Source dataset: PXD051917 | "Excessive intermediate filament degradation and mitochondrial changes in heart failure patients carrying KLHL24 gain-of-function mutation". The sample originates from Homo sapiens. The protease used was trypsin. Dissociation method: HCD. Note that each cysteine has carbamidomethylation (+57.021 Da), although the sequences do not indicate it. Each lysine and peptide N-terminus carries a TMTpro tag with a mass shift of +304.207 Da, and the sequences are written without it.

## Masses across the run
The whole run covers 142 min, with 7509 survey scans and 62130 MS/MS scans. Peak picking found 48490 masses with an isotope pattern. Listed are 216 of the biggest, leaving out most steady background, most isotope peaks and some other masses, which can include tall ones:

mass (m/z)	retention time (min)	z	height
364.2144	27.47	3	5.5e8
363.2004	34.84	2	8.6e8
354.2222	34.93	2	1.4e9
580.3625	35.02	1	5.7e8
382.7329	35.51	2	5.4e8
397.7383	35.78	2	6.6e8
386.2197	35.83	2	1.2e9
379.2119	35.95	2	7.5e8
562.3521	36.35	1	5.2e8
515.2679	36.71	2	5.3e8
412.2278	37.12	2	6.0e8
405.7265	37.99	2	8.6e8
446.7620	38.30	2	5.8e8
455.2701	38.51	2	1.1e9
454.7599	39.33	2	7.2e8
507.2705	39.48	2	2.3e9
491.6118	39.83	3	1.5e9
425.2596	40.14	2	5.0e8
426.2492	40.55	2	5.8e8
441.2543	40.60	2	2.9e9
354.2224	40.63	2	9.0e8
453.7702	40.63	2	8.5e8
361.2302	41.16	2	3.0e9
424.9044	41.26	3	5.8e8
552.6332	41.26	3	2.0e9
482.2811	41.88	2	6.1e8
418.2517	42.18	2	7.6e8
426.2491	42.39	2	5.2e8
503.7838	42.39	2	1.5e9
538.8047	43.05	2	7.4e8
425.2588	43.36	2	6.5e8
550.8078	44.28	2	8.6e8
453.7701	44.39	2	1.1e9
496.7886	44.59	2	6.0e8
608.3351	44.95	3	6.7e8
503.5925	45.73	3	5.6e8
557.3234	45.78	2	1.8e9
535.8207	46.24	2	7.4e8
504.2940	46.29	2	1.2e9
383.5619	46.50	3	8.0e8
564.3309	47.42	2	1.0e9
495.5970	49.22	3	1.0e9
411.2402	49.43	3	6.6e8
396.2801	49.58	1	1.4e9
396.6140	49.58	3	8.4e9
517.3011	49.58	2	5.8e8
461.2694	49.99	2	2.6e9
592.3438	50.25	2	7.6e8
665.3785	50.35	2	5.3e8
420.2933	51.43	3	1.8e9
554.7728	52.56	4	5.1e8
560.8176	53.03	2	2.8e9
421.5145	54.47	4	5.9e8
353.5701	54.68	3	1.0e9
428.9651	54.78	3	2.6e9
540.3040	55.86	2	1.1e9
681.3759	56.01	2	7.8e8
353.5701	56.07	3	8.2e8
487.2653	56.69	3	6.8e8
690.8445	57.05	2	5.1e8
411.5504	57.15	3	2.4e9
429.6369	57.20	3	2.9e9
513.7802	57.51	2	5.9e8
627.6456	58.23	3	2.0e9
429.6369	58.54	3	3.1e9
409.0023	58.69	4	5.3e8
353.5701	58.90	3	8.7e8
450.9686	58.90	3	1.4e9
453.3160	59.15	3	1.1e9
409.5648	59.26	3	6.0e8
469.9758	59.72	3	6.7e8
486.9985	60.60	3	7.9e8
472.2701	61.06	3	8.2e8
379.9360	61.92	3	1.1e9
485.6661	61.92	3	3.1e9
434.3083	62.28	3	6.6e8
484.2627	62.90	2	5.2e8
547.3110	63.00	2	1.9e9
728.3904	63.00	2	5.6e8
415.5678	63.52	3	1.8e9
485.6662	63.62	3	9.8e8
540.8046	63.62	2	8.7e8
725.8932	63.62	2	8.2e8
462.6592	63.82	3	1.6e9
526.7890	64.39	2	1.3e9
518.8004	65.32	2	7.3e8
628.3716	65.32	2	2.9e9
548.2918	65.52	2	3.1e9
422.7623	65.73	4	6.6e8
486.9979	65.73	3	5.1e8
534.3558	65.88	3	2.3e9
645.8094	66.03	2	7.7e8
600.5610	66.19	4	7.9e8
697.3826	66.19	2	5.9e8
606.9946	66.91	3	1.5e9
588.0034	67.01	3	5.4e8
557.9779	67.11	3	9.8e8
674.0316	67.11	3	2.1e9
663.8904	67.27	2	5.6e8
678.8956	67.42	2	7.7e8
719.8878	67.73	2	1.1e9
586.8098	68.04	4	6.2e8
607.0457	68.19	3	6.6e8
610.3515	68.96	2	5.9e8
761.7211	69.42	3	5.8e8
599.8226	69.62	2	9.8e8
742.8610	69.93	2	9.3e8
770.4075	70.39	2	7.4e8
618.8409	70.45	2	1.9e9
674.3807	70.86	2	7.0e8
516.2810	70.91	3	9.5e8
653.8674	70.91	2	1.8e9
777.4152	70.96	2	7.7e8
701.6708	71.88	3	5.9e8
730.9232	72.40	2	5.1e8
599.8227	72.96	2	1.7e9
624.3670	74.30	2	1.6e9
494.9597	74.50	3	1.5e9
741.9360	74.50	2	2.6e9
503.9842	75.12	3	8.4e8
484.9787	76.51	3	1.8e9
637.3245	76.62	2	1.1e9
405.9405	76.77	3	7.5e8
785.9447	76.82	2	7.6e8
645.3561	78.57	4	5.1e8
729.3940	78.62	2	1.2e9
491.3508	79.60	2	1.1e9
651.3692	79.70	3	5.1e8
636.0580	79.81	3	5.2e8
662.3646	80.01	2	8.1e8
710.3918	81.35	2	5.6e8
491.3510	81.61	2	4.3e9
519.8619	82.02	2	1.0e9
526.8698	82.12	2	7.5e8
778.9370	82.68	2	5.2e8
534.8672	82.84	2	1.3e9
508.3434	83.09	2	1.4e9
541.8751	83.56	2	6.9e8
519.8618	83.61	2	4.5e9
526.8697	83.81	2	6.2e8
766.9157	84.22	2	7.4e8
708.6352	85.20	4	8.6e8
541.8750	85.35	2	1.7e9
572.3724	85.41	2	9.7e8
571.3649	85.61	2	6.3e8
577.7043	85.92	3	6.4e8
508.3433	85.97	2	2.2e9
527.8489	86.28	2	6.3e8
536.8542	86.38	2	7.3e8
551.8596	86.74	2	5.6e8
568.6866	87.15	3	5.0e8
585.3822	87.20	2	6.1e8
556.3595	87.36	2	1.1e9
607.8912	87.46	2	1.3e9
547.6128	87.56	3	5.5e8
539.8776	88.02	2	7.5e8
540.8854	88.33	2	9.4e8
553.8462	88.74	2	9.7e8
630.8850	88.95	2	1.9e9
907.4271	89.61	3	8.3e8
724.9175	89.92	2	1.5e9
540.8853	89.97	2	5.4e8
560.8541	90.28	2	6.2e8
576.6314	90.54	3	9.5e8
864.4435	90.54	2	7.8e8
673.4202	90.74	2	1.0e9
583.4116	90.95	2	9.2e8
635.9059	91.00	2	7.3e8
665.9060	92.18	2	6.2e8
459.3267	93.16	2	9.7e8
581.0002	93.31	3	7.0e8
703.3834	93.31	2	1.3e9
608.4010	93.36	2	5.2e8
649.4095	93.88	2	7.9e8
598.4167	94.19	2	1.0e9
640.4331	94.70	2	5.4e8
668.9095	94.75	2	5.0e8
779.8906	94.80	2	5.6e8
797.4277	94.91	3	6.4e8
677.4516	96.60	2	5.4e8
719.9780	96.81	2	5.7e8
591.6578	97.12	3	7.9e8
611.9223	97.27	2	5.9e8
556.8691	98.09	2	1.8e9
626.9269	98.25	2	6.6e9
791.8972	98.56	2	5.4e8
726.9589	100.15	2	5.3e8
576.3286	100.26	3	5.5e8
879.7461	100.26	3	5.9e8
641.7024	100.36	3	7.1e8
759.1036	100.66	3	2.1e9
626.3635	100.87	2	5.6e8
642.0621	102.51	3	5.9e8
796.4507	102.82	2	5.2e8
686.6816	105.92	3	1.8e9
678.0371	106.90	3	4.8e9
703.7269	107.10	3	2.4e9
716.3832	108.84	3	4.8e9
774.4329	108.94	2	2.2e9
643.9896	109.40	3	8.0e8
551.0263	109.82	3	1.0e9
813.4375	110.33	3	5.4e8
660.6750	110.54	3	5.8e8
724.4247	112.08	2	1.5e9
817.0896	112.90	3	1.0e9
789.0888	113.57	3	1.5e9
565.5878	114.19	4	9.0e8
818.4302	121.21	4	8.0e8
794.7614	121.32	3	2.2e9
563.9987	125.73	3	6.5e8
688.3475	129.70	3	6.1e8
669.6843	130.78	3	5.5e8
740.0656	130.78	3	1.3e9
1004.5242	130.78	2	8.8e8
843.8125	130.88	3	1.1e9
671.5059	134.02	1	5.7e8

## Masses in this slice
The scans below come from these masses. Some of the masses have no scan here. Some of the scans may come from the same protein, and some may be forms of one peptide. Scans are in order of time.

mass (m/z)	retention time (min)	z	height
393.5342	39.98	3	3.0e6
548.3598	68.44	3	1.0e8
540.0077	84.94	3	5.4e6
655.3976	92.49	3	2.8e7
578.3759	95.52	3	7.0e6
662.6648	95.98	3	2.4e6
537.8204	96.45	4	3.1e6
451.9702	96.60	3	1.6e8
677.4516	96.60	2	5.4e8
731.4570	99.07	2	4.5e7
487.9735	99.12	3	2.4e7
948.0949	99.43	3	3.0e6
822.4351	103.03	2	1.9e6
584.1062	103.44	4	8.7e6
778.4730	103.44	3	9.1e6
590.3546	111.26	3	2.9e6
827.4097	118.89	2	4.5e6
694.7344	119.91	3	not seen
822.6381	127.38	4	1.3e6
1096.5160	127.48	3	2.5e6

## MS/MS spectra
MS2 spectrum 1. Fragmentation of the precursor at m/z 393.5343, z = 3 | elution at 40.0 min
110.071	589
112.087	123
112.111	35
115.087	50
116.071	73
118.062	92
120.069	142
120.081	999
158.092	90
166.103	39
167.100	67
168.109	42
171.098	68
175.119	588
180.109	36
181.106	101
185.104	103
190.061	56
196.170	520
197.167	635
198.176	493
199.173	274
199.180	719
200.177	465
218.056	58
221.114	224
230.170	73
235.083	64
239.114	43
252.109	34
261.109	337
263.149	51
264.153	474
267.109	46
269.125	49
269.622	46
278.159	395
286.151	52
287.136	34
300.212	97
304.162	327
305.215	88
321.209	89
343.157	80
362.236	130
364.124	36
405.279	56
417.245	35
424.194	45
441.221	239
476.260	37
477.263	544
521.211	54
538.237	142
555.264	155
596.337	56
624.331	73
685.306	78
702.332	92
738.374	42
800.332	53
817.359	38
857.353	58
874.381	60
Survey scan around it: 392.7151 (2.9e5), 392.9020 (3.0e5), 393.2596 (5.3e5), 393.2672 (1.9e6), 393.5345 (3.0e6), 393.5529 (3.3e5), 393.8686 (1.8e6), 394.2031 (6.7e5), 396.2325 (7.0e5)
Explained peaks: 110.071 immonium H | 112.087 immonium R-NH3 | 120.081 immonium F | 158.092 y1-NH3 | 175.119 y1 | 221.114 y3²⁺ | 239.114 internal-HE-CO | 252.109 internal-NH | 267.109 internal-HE | 269.622 y4-NH3²⁺ | 286.151 y2-H2O | 287.136 y2-NH3 | 304.162 y2 | 305.215 cleaved tag | 343.157 y5-NH3²⁺ | 362.236 b1 | 424.194 y3-NH3 | 441.221 y3 | 477.263 b2 | 538.237 y4-NH3 | 555.264 y4 | 596.337 a3 | 624.331 b3 | 685.306 y5-NH3 | 702.332 y5 | 738.374 b4 | 800.332 y6-NH3 | 817.359 y6
Assignment: GDFNHER (confidence 99%)
Protein: Sodium/potassium-transporting ATPase subunit beta-1 (ATP1B1, P05026)

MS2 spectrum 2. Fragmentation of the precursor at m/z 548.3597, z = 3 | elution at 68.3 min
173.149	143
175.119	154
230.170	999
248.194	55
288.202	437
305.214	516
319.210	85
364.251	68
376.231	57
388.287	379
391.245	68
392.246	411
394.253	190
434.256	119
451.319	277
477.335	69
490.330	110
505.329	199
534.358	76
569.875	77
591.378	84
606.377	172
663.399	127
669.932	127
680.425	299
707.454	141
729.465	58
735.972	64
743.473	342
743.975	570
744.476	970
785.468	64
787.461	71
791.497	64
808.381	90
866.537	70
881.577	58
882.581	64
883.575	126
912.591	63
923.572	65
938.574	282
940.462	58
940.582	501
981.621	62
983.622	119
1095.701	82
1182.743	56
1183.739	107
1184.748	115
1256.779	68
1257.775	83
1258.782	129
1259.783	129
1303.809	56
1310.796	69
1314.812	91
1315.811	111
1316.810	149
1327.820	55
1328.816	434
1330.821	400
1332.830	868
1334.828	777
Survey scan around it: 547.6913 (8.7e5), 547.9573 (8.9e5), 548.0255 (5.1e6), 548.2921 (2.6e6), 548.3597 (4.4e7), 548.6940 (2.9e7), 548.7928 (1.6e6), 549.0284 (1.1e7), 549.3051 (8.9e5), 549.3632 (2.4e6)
Explained peaks: 305.214 cleaved tag | 364.251 a1 | 392.246 b1 | 451.319 y1 | 477.335 a2 | 505.329 b2 | 569.875 y5²⁺ | 606.377 b3 | 663.399 b4 | 1095.701 b5
Assignment: SLTGKPK (confidence 90%)
Protein: Caspase-3 (CASP3, P42574)

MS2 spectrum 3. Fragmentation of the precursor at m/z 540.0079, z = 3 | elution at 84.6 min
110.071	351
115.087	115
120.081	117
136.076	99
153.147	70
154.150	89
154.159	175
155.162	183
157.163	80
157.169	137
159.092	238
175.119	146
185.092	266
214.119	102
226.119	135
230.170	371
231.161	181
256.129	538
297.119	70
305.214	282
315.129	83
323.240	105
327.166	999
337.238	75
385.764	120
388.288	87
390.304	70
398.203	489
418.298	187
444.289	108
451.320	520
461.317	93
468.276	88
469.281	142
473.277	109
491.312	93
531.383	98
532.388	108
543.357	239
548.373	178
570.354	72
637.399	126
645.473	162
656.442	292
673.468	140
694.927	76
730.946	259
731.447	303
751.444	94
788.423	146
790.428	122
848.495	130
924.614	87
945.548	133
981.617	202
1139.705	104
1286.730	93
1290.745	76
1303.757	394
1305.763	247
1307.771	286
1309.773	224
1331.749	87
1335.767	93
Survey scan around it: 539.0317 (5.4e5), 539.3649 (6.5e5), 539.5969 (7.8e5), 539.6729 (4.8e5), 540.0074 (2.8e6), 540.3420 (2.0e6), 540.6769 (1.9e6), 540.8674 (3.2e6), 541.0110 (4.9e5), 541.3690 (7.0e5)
Explained peaks: 159.092 immonium W | 231.161 b1²⁺ | 305.214 cleaved tag | 337.238 b3²⁺ | 385.764 b4²⁺ | 451.320 y1 | 461.317 b1 | 473.277 y5²⁺ | 491.312 b6²⁺ | 532.388 a2 | 543.357 b2-NH3 | 637.399 y2 | 645.473 a3 | 656.442 b3-NH3 | 673.468 b3 | 751.444 y3 | 848.495 y4 | 945.548 y5 | 981.617 b6
Assignment: RVLPPNWK (confidence 99%)
Protein: Small ribosomal subunit protein uS15 (RPS13, P62277)

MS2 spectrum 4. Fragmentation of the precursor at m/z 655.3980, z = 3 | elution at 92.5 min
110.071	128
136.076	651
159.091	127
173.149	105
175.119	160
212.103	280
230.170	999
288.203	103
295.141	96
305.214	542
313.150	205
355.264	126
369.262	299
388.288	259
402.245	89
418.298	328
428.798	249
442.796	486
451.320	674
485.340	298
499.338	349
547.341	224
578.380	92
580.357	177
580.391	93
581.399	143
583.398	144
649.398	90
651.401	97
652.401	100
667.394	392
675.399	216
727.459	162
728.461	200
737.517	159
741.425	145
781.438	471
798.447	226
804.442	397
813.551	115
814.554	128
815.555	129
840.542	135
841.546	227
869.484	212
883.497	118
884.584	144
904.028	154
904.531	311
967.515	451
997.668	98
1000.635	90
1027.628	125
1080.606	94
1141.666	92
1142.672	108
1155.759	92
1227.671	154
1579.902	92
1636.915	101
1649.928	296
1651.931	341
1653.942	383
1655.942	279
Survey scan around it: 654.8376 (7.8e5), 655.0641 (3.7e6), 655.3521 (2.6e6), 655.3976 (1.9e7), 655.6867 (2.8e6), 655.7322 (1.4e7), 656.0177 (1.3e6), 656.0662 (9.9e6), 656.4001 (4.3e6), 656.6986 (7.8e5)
Explained peaks: 159.091 immonium W | 305.214 cleaved tag | 369.262 b1²⁺ | 442.796 b2²⁺ | 451.320 y1 | 499.338 b3²⁺ | 580.357 y2 | 649.398 b5²⁺ | 667.394 y3 | 737.517 b1 | 781.438 y4 | 884.584 b2 | 967.515 y5 | 997.668 b3 | 1080.606 y6 | 1227.671 y7
Assignment: KFIWNSEK (confidence 99%)
Protein: Sodium/potassium-transporting ATPase subunit beta-1 (ATP1B1, P05026)

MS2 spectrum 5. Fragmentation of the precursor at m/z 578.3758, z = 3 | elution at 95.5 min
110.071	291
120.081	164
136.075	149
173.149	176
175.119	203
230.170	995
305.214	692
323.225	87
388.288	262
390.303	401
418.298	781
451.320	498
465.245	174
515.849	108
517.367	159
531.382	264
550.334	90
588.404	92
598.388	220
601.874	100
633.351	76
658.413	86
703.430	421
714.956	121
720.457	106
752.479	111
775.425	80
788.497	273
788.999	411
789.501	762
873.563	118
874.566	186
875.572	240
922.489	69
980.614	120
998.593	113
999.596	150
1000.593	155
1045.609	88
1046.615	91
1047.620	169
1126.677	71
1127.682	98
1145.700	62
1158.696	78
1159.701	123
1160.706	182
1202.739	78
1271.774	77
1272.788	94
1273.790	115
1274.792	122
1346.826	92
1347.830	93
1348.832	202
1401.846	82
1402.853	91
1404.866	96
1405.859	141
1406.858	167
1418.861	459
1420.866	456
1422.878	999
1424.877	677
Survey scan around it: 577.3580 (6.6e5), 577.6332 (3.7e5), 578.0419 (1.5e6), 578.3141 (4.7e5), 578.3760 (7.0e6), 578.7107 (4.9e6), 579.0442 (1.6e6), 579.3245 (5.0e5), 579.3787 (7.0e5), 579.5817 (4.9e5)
Explained peaks: 120.081 immonium F | 305.214 cleaved tag | 390.303 a1 | 418.298 b1 | 451.320 y1 | 515.849 y3²⁺ | 531.382 b2 | 588.404 b3 | 598.388 y2 | 601.874 y5²⁺ | 658.413 y6²⁺ | 703.430 b4 | 1202.739 y5
Assignment: LLGDKFK (confidence 99%)
Protein: Protein-lysine N-trimethyltransferase SMYD5 (SMYD5, Q6GMV2)

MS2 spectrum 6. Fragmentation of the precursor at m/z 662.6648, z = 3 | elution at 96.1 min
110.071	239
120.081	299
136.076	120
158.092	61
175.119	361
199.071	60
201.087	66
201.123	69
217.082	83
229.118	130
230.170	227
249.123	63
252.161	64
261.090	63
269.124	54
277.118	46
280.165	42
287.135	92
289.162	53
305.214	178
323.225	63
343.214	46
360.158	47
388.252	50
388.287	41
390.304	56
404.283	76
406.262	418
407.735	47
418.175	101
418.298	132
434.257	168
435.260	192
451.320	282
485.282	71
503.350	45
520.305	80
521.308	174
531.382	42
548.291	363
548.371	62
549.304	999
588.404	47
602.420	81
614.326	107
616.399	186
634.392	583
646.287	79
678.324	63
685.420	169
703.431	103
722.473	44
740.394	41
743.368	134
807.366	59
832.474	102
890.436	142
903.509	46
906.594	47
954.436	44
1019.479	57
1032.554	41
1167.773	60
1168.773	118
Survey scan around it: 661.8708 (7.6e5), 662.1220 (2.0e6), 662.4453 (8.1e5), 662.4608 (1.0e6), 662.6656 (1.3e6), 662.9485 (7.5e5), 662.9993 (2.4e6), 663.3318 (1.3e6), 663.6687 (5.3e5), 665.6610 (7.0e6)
Explained peaks: 120.081 immonium F | 158.092 y1-NH3 | 175.119 y1 | 289.162 y2 | 305.214 cleaved tag | 406.262 b1 | 485.282 y4-CH4SO | 588.404 a3 | 614.326 y5-CH4SO | 616.399 b3 | 678.324 y5 | 685.420 b4-H2O | 703.431 b4 | 743.368 y6-CH4SO | 807.366 y6 | 832.474 b5 | 890.436 y7-CH4SO | 903.509 b6 | 954.436 y7 | 1019.479 y8-CH4SO | 1032.554 b7
Assignment: TPLSEAEFEEIM(ox)NR (confidence 99%)
Protein: Cleavage and polyadenylation specificity factor subunit 6 (CPSF6, Q16630)

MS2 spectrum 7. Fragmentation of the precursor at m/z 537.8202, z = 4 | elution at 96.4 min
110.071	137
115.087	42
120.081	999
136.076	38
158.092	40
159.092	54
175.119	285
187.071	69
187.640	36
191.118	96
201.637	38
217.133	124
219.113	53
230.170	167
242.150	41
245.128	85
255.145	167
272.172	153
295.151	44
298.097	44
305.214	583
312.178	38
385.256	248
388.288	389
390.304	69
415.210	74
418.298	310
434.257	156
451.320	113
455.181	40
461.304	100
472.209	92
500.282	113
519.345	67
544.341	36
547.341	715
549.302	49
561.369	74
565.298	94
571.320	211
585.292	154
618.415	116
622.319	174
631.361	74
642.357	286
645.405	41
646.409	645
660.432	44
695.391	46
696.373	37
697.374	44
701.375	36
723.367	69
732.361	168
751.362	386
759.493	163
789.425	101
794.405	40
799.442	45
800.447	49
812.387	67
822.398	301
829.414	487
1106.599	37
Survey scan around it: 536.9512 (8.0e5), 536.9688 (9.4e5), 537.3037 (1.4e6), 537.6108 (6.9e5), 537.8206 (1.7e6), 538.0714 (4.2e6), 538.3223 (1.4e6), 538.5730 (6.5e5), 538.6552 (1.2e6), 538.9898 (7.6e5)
Explained peaks: 110.071 immonium H | 120.081 immonium F | 158.092 y1-NH3 | 175.119 y1 | 217.133 internal-PF-CO | 242.150 internal-LQ | 245.128 internal-PF | 295.151 y2-NH3 | 298.097 internal-CH | 305.214 cleaved tag | 312.178 y2 | 390.304 a1 | 415.210 y6²⁺ | 418.298 b1 | 455.181 y3-NH3 | 472.209 y3 | 519.345 a2 | 547.341 b2 | 561.369 internal-QK | 585.292 y4 | 618.415 a3 | 631.361 y7²⁺ | 646.409 b3 | 660.432 b6²⁺ | 695.391 y8²⁺ | 732.361 y5 | 759.493 b4 | 812.387 y6-NH3 | 829.414 y6
Assignment: IEVLQKPFICHR (confidence 99%)
Protein: Peptidyl-prolyl cis-trans isomerase FKBP14 (FKBP14, Q9NWM8)
Probable second peptide in the scan: EMGEAFAADIPR/3 at m/z 537.61, with 272.172 y2 | 385.256 y3 | 500.282 y4 | 565.298 b2 | 571.320 y5 | 622.319 b3 | 642.357 y6 | 751.362 b4 | 789.425 y7 | 822.398 b5

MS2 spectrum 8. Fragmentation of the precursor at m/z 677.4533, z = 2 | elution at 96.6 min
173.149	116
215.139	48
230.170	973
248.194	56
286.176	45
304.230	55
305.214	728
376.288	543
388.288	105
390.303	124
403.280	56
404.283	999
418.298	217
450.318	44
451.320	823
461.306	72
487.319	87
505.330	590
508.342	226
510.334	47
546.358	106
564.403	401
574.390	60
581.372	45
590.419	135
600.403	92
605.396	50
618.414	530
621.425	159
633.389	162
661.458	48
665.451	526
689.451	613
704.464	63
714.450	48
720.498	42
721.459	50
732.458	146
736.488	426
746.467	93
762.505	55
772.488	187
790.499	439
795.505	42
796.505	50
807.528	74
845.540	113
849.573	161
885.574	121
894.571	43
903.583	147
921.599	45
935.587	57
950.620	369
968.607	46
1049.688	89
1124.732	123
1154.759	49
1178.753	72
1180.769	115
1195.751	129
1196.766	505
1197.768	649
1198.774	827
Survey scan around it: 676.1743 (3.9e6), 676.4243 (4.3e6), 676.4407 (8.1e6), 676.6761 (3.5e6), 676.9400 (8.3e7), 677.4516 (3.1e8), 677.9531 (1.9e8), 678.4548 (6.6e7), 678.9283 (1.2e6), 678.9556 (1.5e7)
Explained peaks: 215.139 internal-TL | 286.176 internal-TLA | 305.214 cleaved tag | 376.288 a1 | 404.283 b1 | 451.320 y1 | 487.319 b2-H2O | 505.330 b2 | 564.403 y2 | 590.419 a3 | 600.403 b3-H2O | 618.414 b3 | 661.458 a4 | 665.451 y3 | 689.451 b4 | 736.488 y4 | 762.505 a5 | 772.488 b5-H2O | 790.499 b5 | 849.573 y5 | 885.574 b6-H2O | 903.583 b6 | 950.620 y6
Assignment: VTLATLK (confidence 99%)
Protein: Nucleophosmin (NPM1, P06748)

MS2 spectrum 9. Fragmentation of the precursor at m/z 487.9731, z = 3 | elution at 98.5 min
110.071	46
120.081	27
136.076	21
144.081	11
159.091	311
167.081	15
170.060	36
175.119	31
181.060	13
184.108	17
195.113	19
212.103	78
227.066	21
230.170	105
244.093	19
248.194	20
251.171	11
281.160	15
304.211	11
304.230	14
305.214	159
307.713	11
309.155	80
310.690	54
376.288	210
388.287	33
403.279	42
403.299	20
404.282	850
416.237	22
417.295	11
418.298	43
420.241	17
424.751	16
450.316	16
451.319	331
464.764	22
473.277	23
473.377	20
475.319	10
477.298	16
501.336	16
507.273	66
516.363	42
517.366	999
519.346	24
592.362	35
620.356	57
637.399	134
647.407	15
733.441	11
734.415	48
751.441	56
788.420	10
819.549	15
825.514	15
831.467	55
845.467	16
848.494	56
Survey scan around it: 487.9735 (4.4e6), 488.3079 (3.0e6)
Relative to scan 3, the neutral mass is about 156.10 Da lighter. Recurring here: scan 3's y1, y2, y3, y4 and y5²⁺. Moved by the same mass: scan 3's b3 to 517.366 (b2 here), b6 to 825.514 (b5 here).
Explained peaks: 159.091 immonium W | 184.108 internal-PN-CO | 195.113 internal-PP | 212.103 internal-PN | 305.214 cleaved tag | 309.155 internal-PPN | 310.690 y2-NH3²⁺ | 376.288 a1 | 404.282 b1 | 416.237 y4-NH3²⁺ | 424.751 y4²⁺ | 451.319 y1 | 464.764 y5-NH3²⁺ | 473.277 y5²⁺ | 517.366 b2 | 637.399 y2 | 734.415 y3-NH3 | 751.441 y3 | 825.514 b5 | 831.467 y4-NH3 | 848.494 y4
Assignment: VLPPNWK (confidence 99%)
Protein: Small ribosomal subunit protein uS15 (RPS13, P62277) (or a close relative)

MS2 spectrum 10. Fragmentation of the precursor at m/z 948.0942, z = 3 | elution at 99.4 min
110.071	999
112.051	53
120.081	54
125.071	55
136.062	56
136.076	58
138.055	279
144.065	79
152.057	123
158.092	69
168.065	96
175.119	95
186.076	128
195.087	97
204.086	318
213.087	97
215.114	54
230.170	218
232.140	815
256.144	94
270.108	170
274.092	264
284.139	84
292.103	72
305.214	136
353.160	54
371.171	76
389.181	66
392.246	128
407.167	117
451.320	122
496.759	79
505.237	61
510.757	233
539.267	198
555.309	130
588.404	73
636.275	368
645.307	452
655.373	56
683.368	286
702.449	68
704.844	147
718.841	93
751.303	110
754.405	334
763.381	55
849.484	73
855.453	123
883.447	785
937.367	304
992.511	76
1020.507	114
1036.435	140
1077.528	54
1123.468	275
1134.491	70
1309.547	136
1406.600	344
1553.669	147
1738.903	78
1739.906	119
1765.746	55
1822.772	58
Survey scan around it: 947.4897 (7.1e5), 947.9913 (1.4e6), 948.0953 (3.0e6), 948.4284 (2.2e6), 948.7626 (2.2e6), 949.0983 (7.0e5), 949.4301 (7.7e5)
Explained peaks: 110.071 immonium H | 120.081 immonium F | 136.076 immonium Y | 158.092 y1-NH3 | 175.119 y1 | 195.087 internal-HG | 213.087 internal-PD | 215.114 y2-NH3 | 232.140 y2 | 256.144 internal-PW-CO | 270.108 internal-GPD | 284.139 internal-PW | 305.214 cleaved tag | 353.160 internal-PWS-H2O | 371.171 internal-PWS | 392.246 b1 | 407.167 internal-HGPD | 505.237 y5 | 510.757 b6²⁺ | 539.267 b7²⁺ | 555.309 b2 | 636.275 y6 | 645.307 b9²⁺ | 655.373 a3 | 683.368 b3 | 718.841 b10²⁺ | 751.303 y7 | 754.405 b4 | 855.453 a5 | 883.447 b5 | 937.367 y9 | 992.511 a6 | 1020.507 b6 | 1036.435 y10 | 1077.528 b7 | 1123.468 y11 | 1309.547 y12 | 1406.600 y13 | 1553.669 y14 | 1765.746 y16 | 1822.772 y17
Assignment: SYQAEHGPDFPWSVGEDMSADGR (confidence 99%)
Protein: Phosphatidylserine lipase ABHD16A (ABHD16A, O95870)

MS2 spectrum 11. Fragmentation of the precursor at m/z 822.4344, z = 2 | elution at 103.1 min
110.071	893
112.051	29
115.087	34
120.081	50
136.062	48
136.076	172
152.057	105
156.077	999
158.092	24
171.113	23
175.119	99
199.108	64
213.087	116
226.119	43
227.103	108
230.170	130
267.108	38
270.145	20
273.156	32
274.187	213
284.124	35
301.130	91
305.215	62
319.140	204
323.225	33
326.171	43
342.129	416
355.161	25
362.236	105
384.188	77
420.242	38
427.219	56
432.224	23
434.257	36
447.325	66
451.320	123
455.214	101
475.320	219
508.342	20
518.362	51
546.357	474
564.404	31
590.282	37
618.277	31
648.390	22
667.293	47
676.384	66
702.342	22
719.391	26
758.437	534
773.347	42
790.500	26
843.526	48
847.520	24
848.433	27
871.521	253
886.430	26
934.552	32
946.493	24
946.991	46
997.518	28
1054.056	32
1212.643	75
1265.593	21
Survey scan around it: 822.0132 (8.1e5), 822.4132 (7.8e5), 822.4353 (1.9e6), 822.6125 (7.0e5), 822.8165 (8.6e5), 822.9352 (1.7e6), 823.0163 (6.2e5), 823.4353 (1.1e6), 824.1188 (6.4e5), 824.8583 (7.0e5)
Explained peaks: 110.071 immonium H | 136.076 immonium Y | 156.077 y1 | 199.108 internal-PE-CO | 213.087 internal-PD | 227.103 internal-PE | 284.124 internal-APD | 301.130 y2-H2O | 305.215 cleaved tag | 319.140 y2 | 326.171 internal-PDL | 342.129 internal-PED | 362.236 b1 | 432.224 y3 | 447.325 a2 | 455.214 internal-DLPE | 475.320 b2 | 518.362 a3 | 546.357 b3 | 618.277 internal-PEDLY | 667.293 internal-PDLPED | 758.437 b5 | 773.347 y6 | 843.526 a6 | 871.521 b6 | 886.430 y7 | 1212.643 b9
Assignment: GLAPDLPEDLYH (confidence 99%)
Protein: Small ribosomal subunit protein uS15 (RPS13, P62277)

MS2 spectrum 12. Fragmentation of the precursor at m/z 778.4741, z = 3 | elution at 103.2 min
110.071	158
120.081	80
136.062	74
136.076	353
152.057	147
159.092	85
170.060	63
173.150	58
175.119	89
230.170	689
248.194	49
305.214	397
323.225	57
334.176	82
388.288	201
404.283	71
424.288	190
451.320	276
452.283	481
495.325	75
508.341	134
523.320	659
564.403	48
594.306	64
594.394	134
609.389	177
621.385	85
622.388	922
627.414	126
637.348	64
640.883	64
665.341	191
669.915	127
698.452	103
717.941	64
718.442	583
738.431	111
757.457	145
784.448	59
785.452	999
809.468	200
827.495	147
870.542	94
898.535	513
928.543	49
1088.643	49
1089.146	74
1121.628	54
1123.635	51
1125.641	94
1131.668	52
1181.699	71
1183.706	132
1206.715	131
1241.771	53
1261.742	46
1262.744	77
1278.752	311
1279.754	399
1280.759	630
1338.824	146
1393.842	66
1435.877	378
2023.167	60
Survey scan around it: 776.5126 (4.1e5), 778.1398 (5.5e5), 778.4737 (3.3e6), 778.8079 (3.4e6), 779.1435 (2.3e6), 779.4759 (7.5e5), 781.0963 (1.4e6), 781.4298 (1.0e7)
Explained peaks: 120.081 immonium F | 136.076 immonium Y | 305.214 cleaved tag | 334.176 internal-AVY | 424.288 a1 | 451.320 y1 | 452.283 b1 | 495.325 a2 | 508.341 y2 | 523.320 b2 | 594.394 a3 | 609.389 y3 | 621.385 y6²⁺ | 622.388 b3 | 627.414 internal-PPK | 669.915 y7²⁺ | 698.452 internal-PPKA | 718.442 y8²⁺ | 738.431 y4 | 757.457 a4 | 785.452 b4 | 809.468 y5 | 827.495 internal-PPKAE | 870.542 a5 | 898.535 b5 | 928.543 internal-PPKAET | 1241.771 y6 | 1338.824 y7 | 1435.877 y8
Assignment: FAVYLPPKAETGK (confidence 99%)
Protein: S-formylglutathione hydrolase (ESD, P10768)

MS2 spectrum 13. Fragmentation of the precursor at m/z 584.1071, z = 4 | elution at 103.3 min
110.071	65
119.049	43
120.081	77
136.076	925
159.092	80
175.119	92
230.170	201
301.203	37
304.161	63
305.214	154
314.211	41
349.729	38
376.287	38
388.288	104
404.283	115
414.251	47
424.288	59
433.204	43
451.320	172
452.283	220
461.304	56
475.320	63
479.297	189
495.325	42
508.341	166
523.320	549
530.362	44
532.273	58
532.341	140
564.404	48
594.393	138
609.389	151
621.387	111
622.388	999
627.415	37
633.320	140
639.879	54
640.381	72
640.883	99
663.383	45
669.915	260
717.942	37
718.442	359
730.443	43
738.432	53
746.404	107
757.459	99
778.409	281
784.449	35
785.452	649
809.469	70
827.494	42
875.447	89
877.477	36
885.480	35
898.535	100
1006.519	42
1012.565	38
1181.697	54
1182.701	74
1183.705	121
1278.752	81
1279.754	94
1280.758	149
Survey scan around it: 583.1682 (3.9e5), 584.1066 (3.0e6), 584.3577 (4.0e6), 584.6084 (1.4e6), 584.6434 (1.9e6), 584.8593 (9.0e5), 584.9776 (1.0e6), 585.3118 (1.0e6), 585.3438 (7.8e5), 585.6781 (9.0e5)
The same neutral mass as scan 12, in a different charge state and at about the same time. Shared peaks include scan 12's y1, y2, y3, y4, y5, y6²⁺, y7²⁺ and y8²⁺.
Explained peaks: 120.081 immonium F | 136.076 immonium Y | 305.214 cleaved tag | 424.288 a1 | 451.320 y1 | 452.283 b1 | 479.297 y8³⁺ | 495.325 a2 | 508.341 y2 | 523.320 b2 | 530.362 internal-PK | 594.393 a3 | 609.389 y3 | 621.387 y6²⁺ | 622.388 b3 | 627.415 internal-PPK | 669.915 y7²⁺ | 718.442 y8²⁺ | 730.443 internal-PKAE | 738.432 y4 | 757.459 a4 | 785.452 b4 | 809.469 y5 | 827.494 internal-PPKAE | 898.535 b5
Assignment: FAVYLPPKAETGK (confidence 99%)
Protein: S-formylglutathione hydrolase (ESD, P10768)
Probable second peptide in the scan: VAGMDVELTVEER/3 at m/z 584.64, with 175.119 y1 | 304.161 y2 | 433.204 y3 | 475.320 b2 | 532.273 y4 | 532.341 b3 | 633.320 y5 | 663.383 b4 | 746.404 y6 | 778.409 b5 | 875.447 y7 | 877.477 b6 | 1006.519 b7

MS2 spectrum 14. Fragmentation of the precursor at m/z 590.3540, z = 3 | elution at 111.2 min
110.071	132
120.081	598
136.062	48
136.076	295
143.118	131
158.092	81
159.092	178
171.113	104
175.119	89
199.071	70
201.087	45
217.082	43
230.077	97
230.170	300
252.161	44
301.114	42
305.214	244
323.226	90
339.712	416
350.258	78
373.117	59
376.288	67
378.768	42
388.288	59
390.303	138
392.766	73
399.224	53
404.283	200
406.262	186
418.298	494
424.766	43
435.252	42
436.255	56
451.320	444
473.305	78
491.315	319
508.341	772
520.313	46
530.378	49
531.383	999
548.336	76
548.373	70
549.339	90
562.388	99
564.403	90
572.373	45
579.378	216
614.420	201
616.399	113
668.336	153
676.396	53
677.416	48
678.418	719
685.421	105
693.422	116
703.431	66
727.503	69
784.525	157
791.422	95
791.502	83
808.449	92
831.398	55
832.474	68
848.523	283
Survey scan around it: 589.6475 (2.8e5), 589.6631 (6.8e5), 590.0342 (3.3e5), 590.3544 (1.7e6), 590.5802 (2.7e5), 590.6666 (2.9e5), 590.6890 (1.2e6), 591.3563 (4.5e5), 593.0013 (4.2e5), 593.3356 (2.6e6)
Explained peaks: 143.118 internal-LG-CO | 171.113 internal-LG | 230.077 internal-DN | 301.114 internal-DNA | 305.214 cleaved tag | 390.303 a1 | 399.224 internal-LGLD | 418.298 b1 | 451.320 y1 | 491.315 y2-NH3 | 508.341 y2 | 531.383 b2 | 579.378 y3 | 614.420 b3-CH4SO | 678.418 b3 | 693.422 y4 | 727.503 b4-CH4SO | 784.525 b5-CH4SO | 791.422 y5-NH3 | 791.502 b4 | 808.449 y5 | 848.523 b5
Assignment: LLM(ox)LGLDNAGK (confidence 99%)
Protein: ADP-ribosylation factor-like protein 2 (ARL2, P36404)

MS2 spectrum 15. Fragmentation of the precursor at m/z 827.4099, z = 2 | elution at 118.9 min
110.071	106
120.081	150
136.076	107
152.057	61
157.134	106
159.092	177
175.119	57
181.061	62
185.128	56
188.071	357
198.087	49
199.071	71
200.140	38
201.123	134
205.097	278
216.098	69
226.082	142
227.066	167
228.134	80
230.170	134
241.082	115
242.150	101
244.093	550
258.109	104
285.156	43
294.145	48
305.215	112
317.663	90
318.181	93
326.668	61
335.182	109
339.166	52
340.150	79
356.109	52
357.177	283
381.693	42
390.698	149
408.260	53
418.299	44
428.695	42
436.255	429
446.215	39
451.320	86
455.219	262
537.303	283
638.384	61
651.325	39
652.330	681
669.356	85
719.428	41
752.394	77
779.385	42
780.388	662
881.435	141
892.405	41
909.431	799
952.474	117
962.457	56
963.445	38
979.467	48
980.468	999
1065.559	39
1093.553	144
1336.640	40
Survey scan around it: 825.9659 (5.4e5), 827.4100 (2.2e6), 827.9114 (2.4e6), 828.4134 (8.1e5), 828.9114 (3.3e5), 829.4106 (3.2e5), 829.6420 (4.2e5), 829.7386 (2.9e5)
Explained peaks: 157.134 internal-AI-CO | 159.092 immonium W | 185.128 internal-AI | 205.097 y1 | 216.098 internal-DQ-CO | 242.150 internal-IQ | 244.093 internal-DQ | 258.109 internal-QE | 305.215 cleaved tag | 318.181 y2 | 357.177 internal-IQD | 408.260 a1 | 436.255 b1 | 537.303 b2 | 652.330 b3 | 752.394 a4 | 780.388 b4 | 881.435 a5 | 892.405 b5-NH3 | 909.431 b5 | 952.474 a6 | 962.457 b6-H2O | 963.445 b6-NH3 | 980.468 b6 | 1065.559 a7 | 1093.553 b7 | 1336.640 b9
Assignment: MTDQEAIQDLW (confidence 99%)
Protein: Nucleophosmin (NPM1, P06748)

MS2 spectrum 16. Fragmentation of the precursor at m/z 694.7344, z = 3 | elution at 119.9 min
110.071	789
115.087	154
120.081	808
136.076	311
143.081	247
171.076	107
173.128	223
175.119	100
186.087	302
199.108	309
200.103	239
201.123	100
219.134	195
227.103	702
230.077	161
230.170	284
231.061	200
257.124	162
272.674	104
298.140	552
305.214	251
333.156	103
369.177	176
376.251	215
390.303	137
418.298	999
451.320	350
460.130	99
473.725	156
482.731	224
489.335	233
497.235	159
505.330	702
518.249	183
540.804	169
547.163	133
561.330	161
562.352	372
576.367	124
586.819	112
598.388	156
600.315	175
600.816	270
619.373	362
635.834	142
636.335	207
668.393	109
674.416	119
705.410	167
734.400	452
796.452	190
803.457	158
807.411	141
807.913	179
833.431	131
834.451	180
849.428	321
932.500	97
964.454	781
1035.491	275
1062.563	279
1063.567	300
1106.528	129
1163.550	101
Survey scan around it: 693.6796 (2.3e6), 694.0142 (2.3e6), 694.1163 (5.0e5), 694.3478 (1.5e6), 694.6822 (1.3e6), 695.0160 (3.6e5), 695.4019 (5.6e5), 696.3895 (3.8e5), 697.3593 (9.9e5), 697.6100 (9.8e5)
Explained peaks: 120.081 immonium F | 136.076 immonium Y | 305.214 cleaved tag | 451.320 y1 | 505.330 b2 | 598.388 y2 | 668.393 b3 | 796.452 b4 | 1063.567 b7-NH3
Assignment: TVYQLNGLAGYFK (confidence 80%); else other (confidence 20%)
Protein: Mitoferrin-1 (SLC25A37, Q9NYZ2), if the peptide is right
Probable second peptide in the scan: AISEELDHALNDM(ox)TSI/3 at m/z 693.68, with 219.134 y2 | 489.335 b2 | 576.367 b3 | 705.410 b4 | 834.451 b5 | 1062.563 b7

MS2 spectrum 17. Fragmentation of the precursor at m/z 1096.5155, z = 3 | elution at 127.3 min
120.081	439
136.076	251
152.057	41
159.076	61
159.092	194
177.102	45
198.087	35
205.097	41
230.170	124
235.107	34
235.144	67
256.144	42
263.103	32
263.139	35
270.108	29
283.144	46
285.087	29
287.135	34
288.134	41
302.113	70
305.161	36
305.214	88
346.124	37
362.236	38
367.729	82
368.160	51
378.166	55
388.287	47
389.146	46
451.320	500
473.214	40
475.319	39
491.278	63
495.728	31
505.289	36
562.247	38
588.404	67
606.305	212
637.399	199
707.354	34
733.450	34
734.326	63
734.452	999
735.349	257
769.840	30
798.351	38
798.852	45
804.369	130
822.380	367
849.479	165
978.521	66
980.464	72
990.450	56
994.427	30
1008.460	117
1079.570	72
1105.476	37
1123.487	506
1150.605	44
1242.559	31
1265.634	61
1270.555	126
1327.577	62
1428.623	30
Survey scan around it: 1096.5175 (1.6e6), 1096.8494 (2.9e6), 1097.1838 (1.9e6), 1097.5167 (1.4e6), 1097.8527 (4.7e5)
Explained peaks: 120.081 immonium F | 136.076 immonium Y | 159.076 internal-GT | 159.092 immonium W | 177.102 internal-FG-CO | 205.097 internal-FG | 235.107 internal-DF-CO | 235.144 internal-YV-CO | 263.103 internal-DF | 263.139 internal-YV | 287.135 internal-GTGA | 302.113 internal-WD | 305.214 cleaved tag | 346.124 internal-TED | 362.236 b1 | 367.729 y3²⁺ | 368.160 internal-GFY | 378.166 internal-YVD | 389.146 internal-SWD | 451.320 y1 | 491.278 b2 | 606.305 b3 | 637.399 y2 | 707.354 a4 | 734.452 y3 | 735.349 b4 | 804.369 b5-H2O | 822.380 b5 | 849.479 y4 | 978.521 y5 | 980.464 a6 | 990.450 b6-H2O | 1008.460 b6 | 1079.570 y6 | 1105.476 b7-H2O | 1123.487 b7 | 1150.605 y7 | 1242.559 a8 | 1265.634 y8 | 1270.555 b8 | 1327.577 b9 | 1428.623 b10
Assignment: GEDESWDFGTGAGFYVDATEDPWK (confidence 99%)
Protein: S-formylglutathione hydrolase (ESD, P10768)

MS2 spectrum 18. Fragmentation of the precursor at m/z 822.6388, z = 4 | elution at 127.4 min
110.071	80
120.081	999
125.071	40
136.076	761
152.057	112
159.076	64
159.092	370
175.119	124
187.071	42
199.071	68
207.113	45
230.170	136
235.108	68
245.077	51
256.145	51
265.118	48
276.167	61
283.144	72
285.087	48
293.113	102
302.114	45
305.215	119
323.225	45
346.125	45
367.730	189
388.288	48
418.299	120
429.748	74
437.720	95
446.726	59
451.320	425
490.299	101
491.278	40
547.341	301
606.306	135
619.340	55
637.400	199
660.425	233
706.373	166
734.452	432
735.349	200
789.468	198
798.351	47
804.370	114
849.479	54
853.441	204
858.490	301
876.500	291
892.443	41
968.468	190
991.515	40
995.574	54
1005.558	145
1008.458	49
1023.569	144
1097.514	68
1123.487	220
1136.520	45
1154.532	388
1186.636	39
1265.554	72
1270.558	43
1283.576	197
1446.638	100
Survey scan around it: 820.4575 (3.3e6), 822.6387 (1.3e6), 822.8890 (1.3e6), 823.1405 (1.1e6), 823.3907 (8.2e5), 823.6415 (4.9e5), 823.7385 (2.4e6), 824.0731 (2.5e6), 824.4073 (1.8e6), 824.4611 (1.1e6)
The same neutral mass as scan 17, in a different charge state and at about the same time. Recurring here: that scan's b6, b7, b8, y1, y2, y3, y3²⁺ and y4.
Explained peaks: 120.081 immonium F | 136.076 immonium Y | 159.076 internal-GT | 159.092 immonium W | 187.071 internal-DA | 245.077 internal-ED | 302.114 internal-WD | 305.215 cleaved tag | 346.125 internal-TED | 367.730 y3²⁺ | 451.320 y1 | 491.278 b2 | 606.306 b3 | 637.400 y2 | 734.452 y3 | 735.349 b4 | 804.370 b5-H2O | 849.479 y4 | 1008.458 b6 | 1123.487 b7 | 1270.558 b8
Assignment: GEDESWDFGTGAGFYVDATEDPWK (confidence 90%)
Protein: S-formylglutathione hydrolase (ESD, P10768)

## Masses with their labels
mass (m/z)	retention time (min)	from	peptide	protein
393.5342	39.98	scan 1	GDFNHER	ATP1B1
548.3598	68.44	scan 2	SLTGKPK	CASP3
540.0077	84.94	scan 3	RVLPPNWK	RPS13
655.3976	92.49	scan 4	KFIWNSEK	ATP1B1
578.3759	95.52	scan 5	LLGDKFK	SMYD5
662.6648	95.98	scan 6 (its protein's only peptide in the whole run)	TPLSEAEFEEIM(ox)NR	CPSF6 (rests on one peptide)
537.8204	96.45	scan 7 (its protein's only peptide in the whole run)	IEVLQKPFICHR	FKBP14 (rests on one peptide)
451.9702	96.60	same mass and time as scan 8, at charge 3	VTLATLK	NPM1
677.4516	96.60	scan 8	VTLATLK	NPM1
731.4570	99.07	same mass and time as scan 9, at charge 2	VLPPNWK	RPS13 (or a close relative)
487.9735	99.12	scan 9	VLPPNWK	RPS13 (or a close relative)
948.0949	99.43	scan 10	SYQAEHGPDFPWSVGEDMSADGR	ABHD16A
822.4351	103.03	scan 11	GLAPDLPEDLYH	RPS13
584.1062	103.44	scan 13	FAVYLPPKAETGK	ESD
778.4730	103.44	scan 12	FAVYLPPKAETGK	ESD
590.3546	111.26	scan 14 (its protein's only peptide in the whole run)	LLM(ox)LGLDNAGK	ARL2 (rests on one peptide)
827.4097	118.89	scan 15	MTDQEAIQDLW	NPM1
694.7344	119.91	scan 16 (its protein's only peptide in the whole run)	TVYQLNGLAGYFK (uncertain)	SLC25A37, if the peptide is right (rests on one peptide)
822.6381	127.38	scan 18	GEDESWDFGTGAGFYVDATEDPWK	ESD
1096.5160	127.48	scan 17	GEDESWDFGTGAGFYVDATEDPWK	ESD

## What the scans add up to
- Scans 1 and 4: 2 peptides of Sodium/potassium-transporting ATPase subunit beta-1 (ATP1B1, P05026). These scans cover residues 14-21 and 137-143 of its 303 residues.
- Scans 3, 9 and 11: 3 peptides of Small ribosomal subunit protein uS15 (RPS13, P62277). These scans cover residues 79-90 and 133-140 of its 151 residues. 1 of the peptides could also come from a close relative.
- Scans 8 and 15: 2 peptides of Nucleophosmin (NPM1, P06748). These scans cover residues 74-80 and 278-288 of its 294 residues.
- Scans 12, 13, 17 and 18: 2 peptides of S-formylglutathione hydrolase (ESD, P10768). These scans cover residues 32-44 and 92-115 of its 282 residues.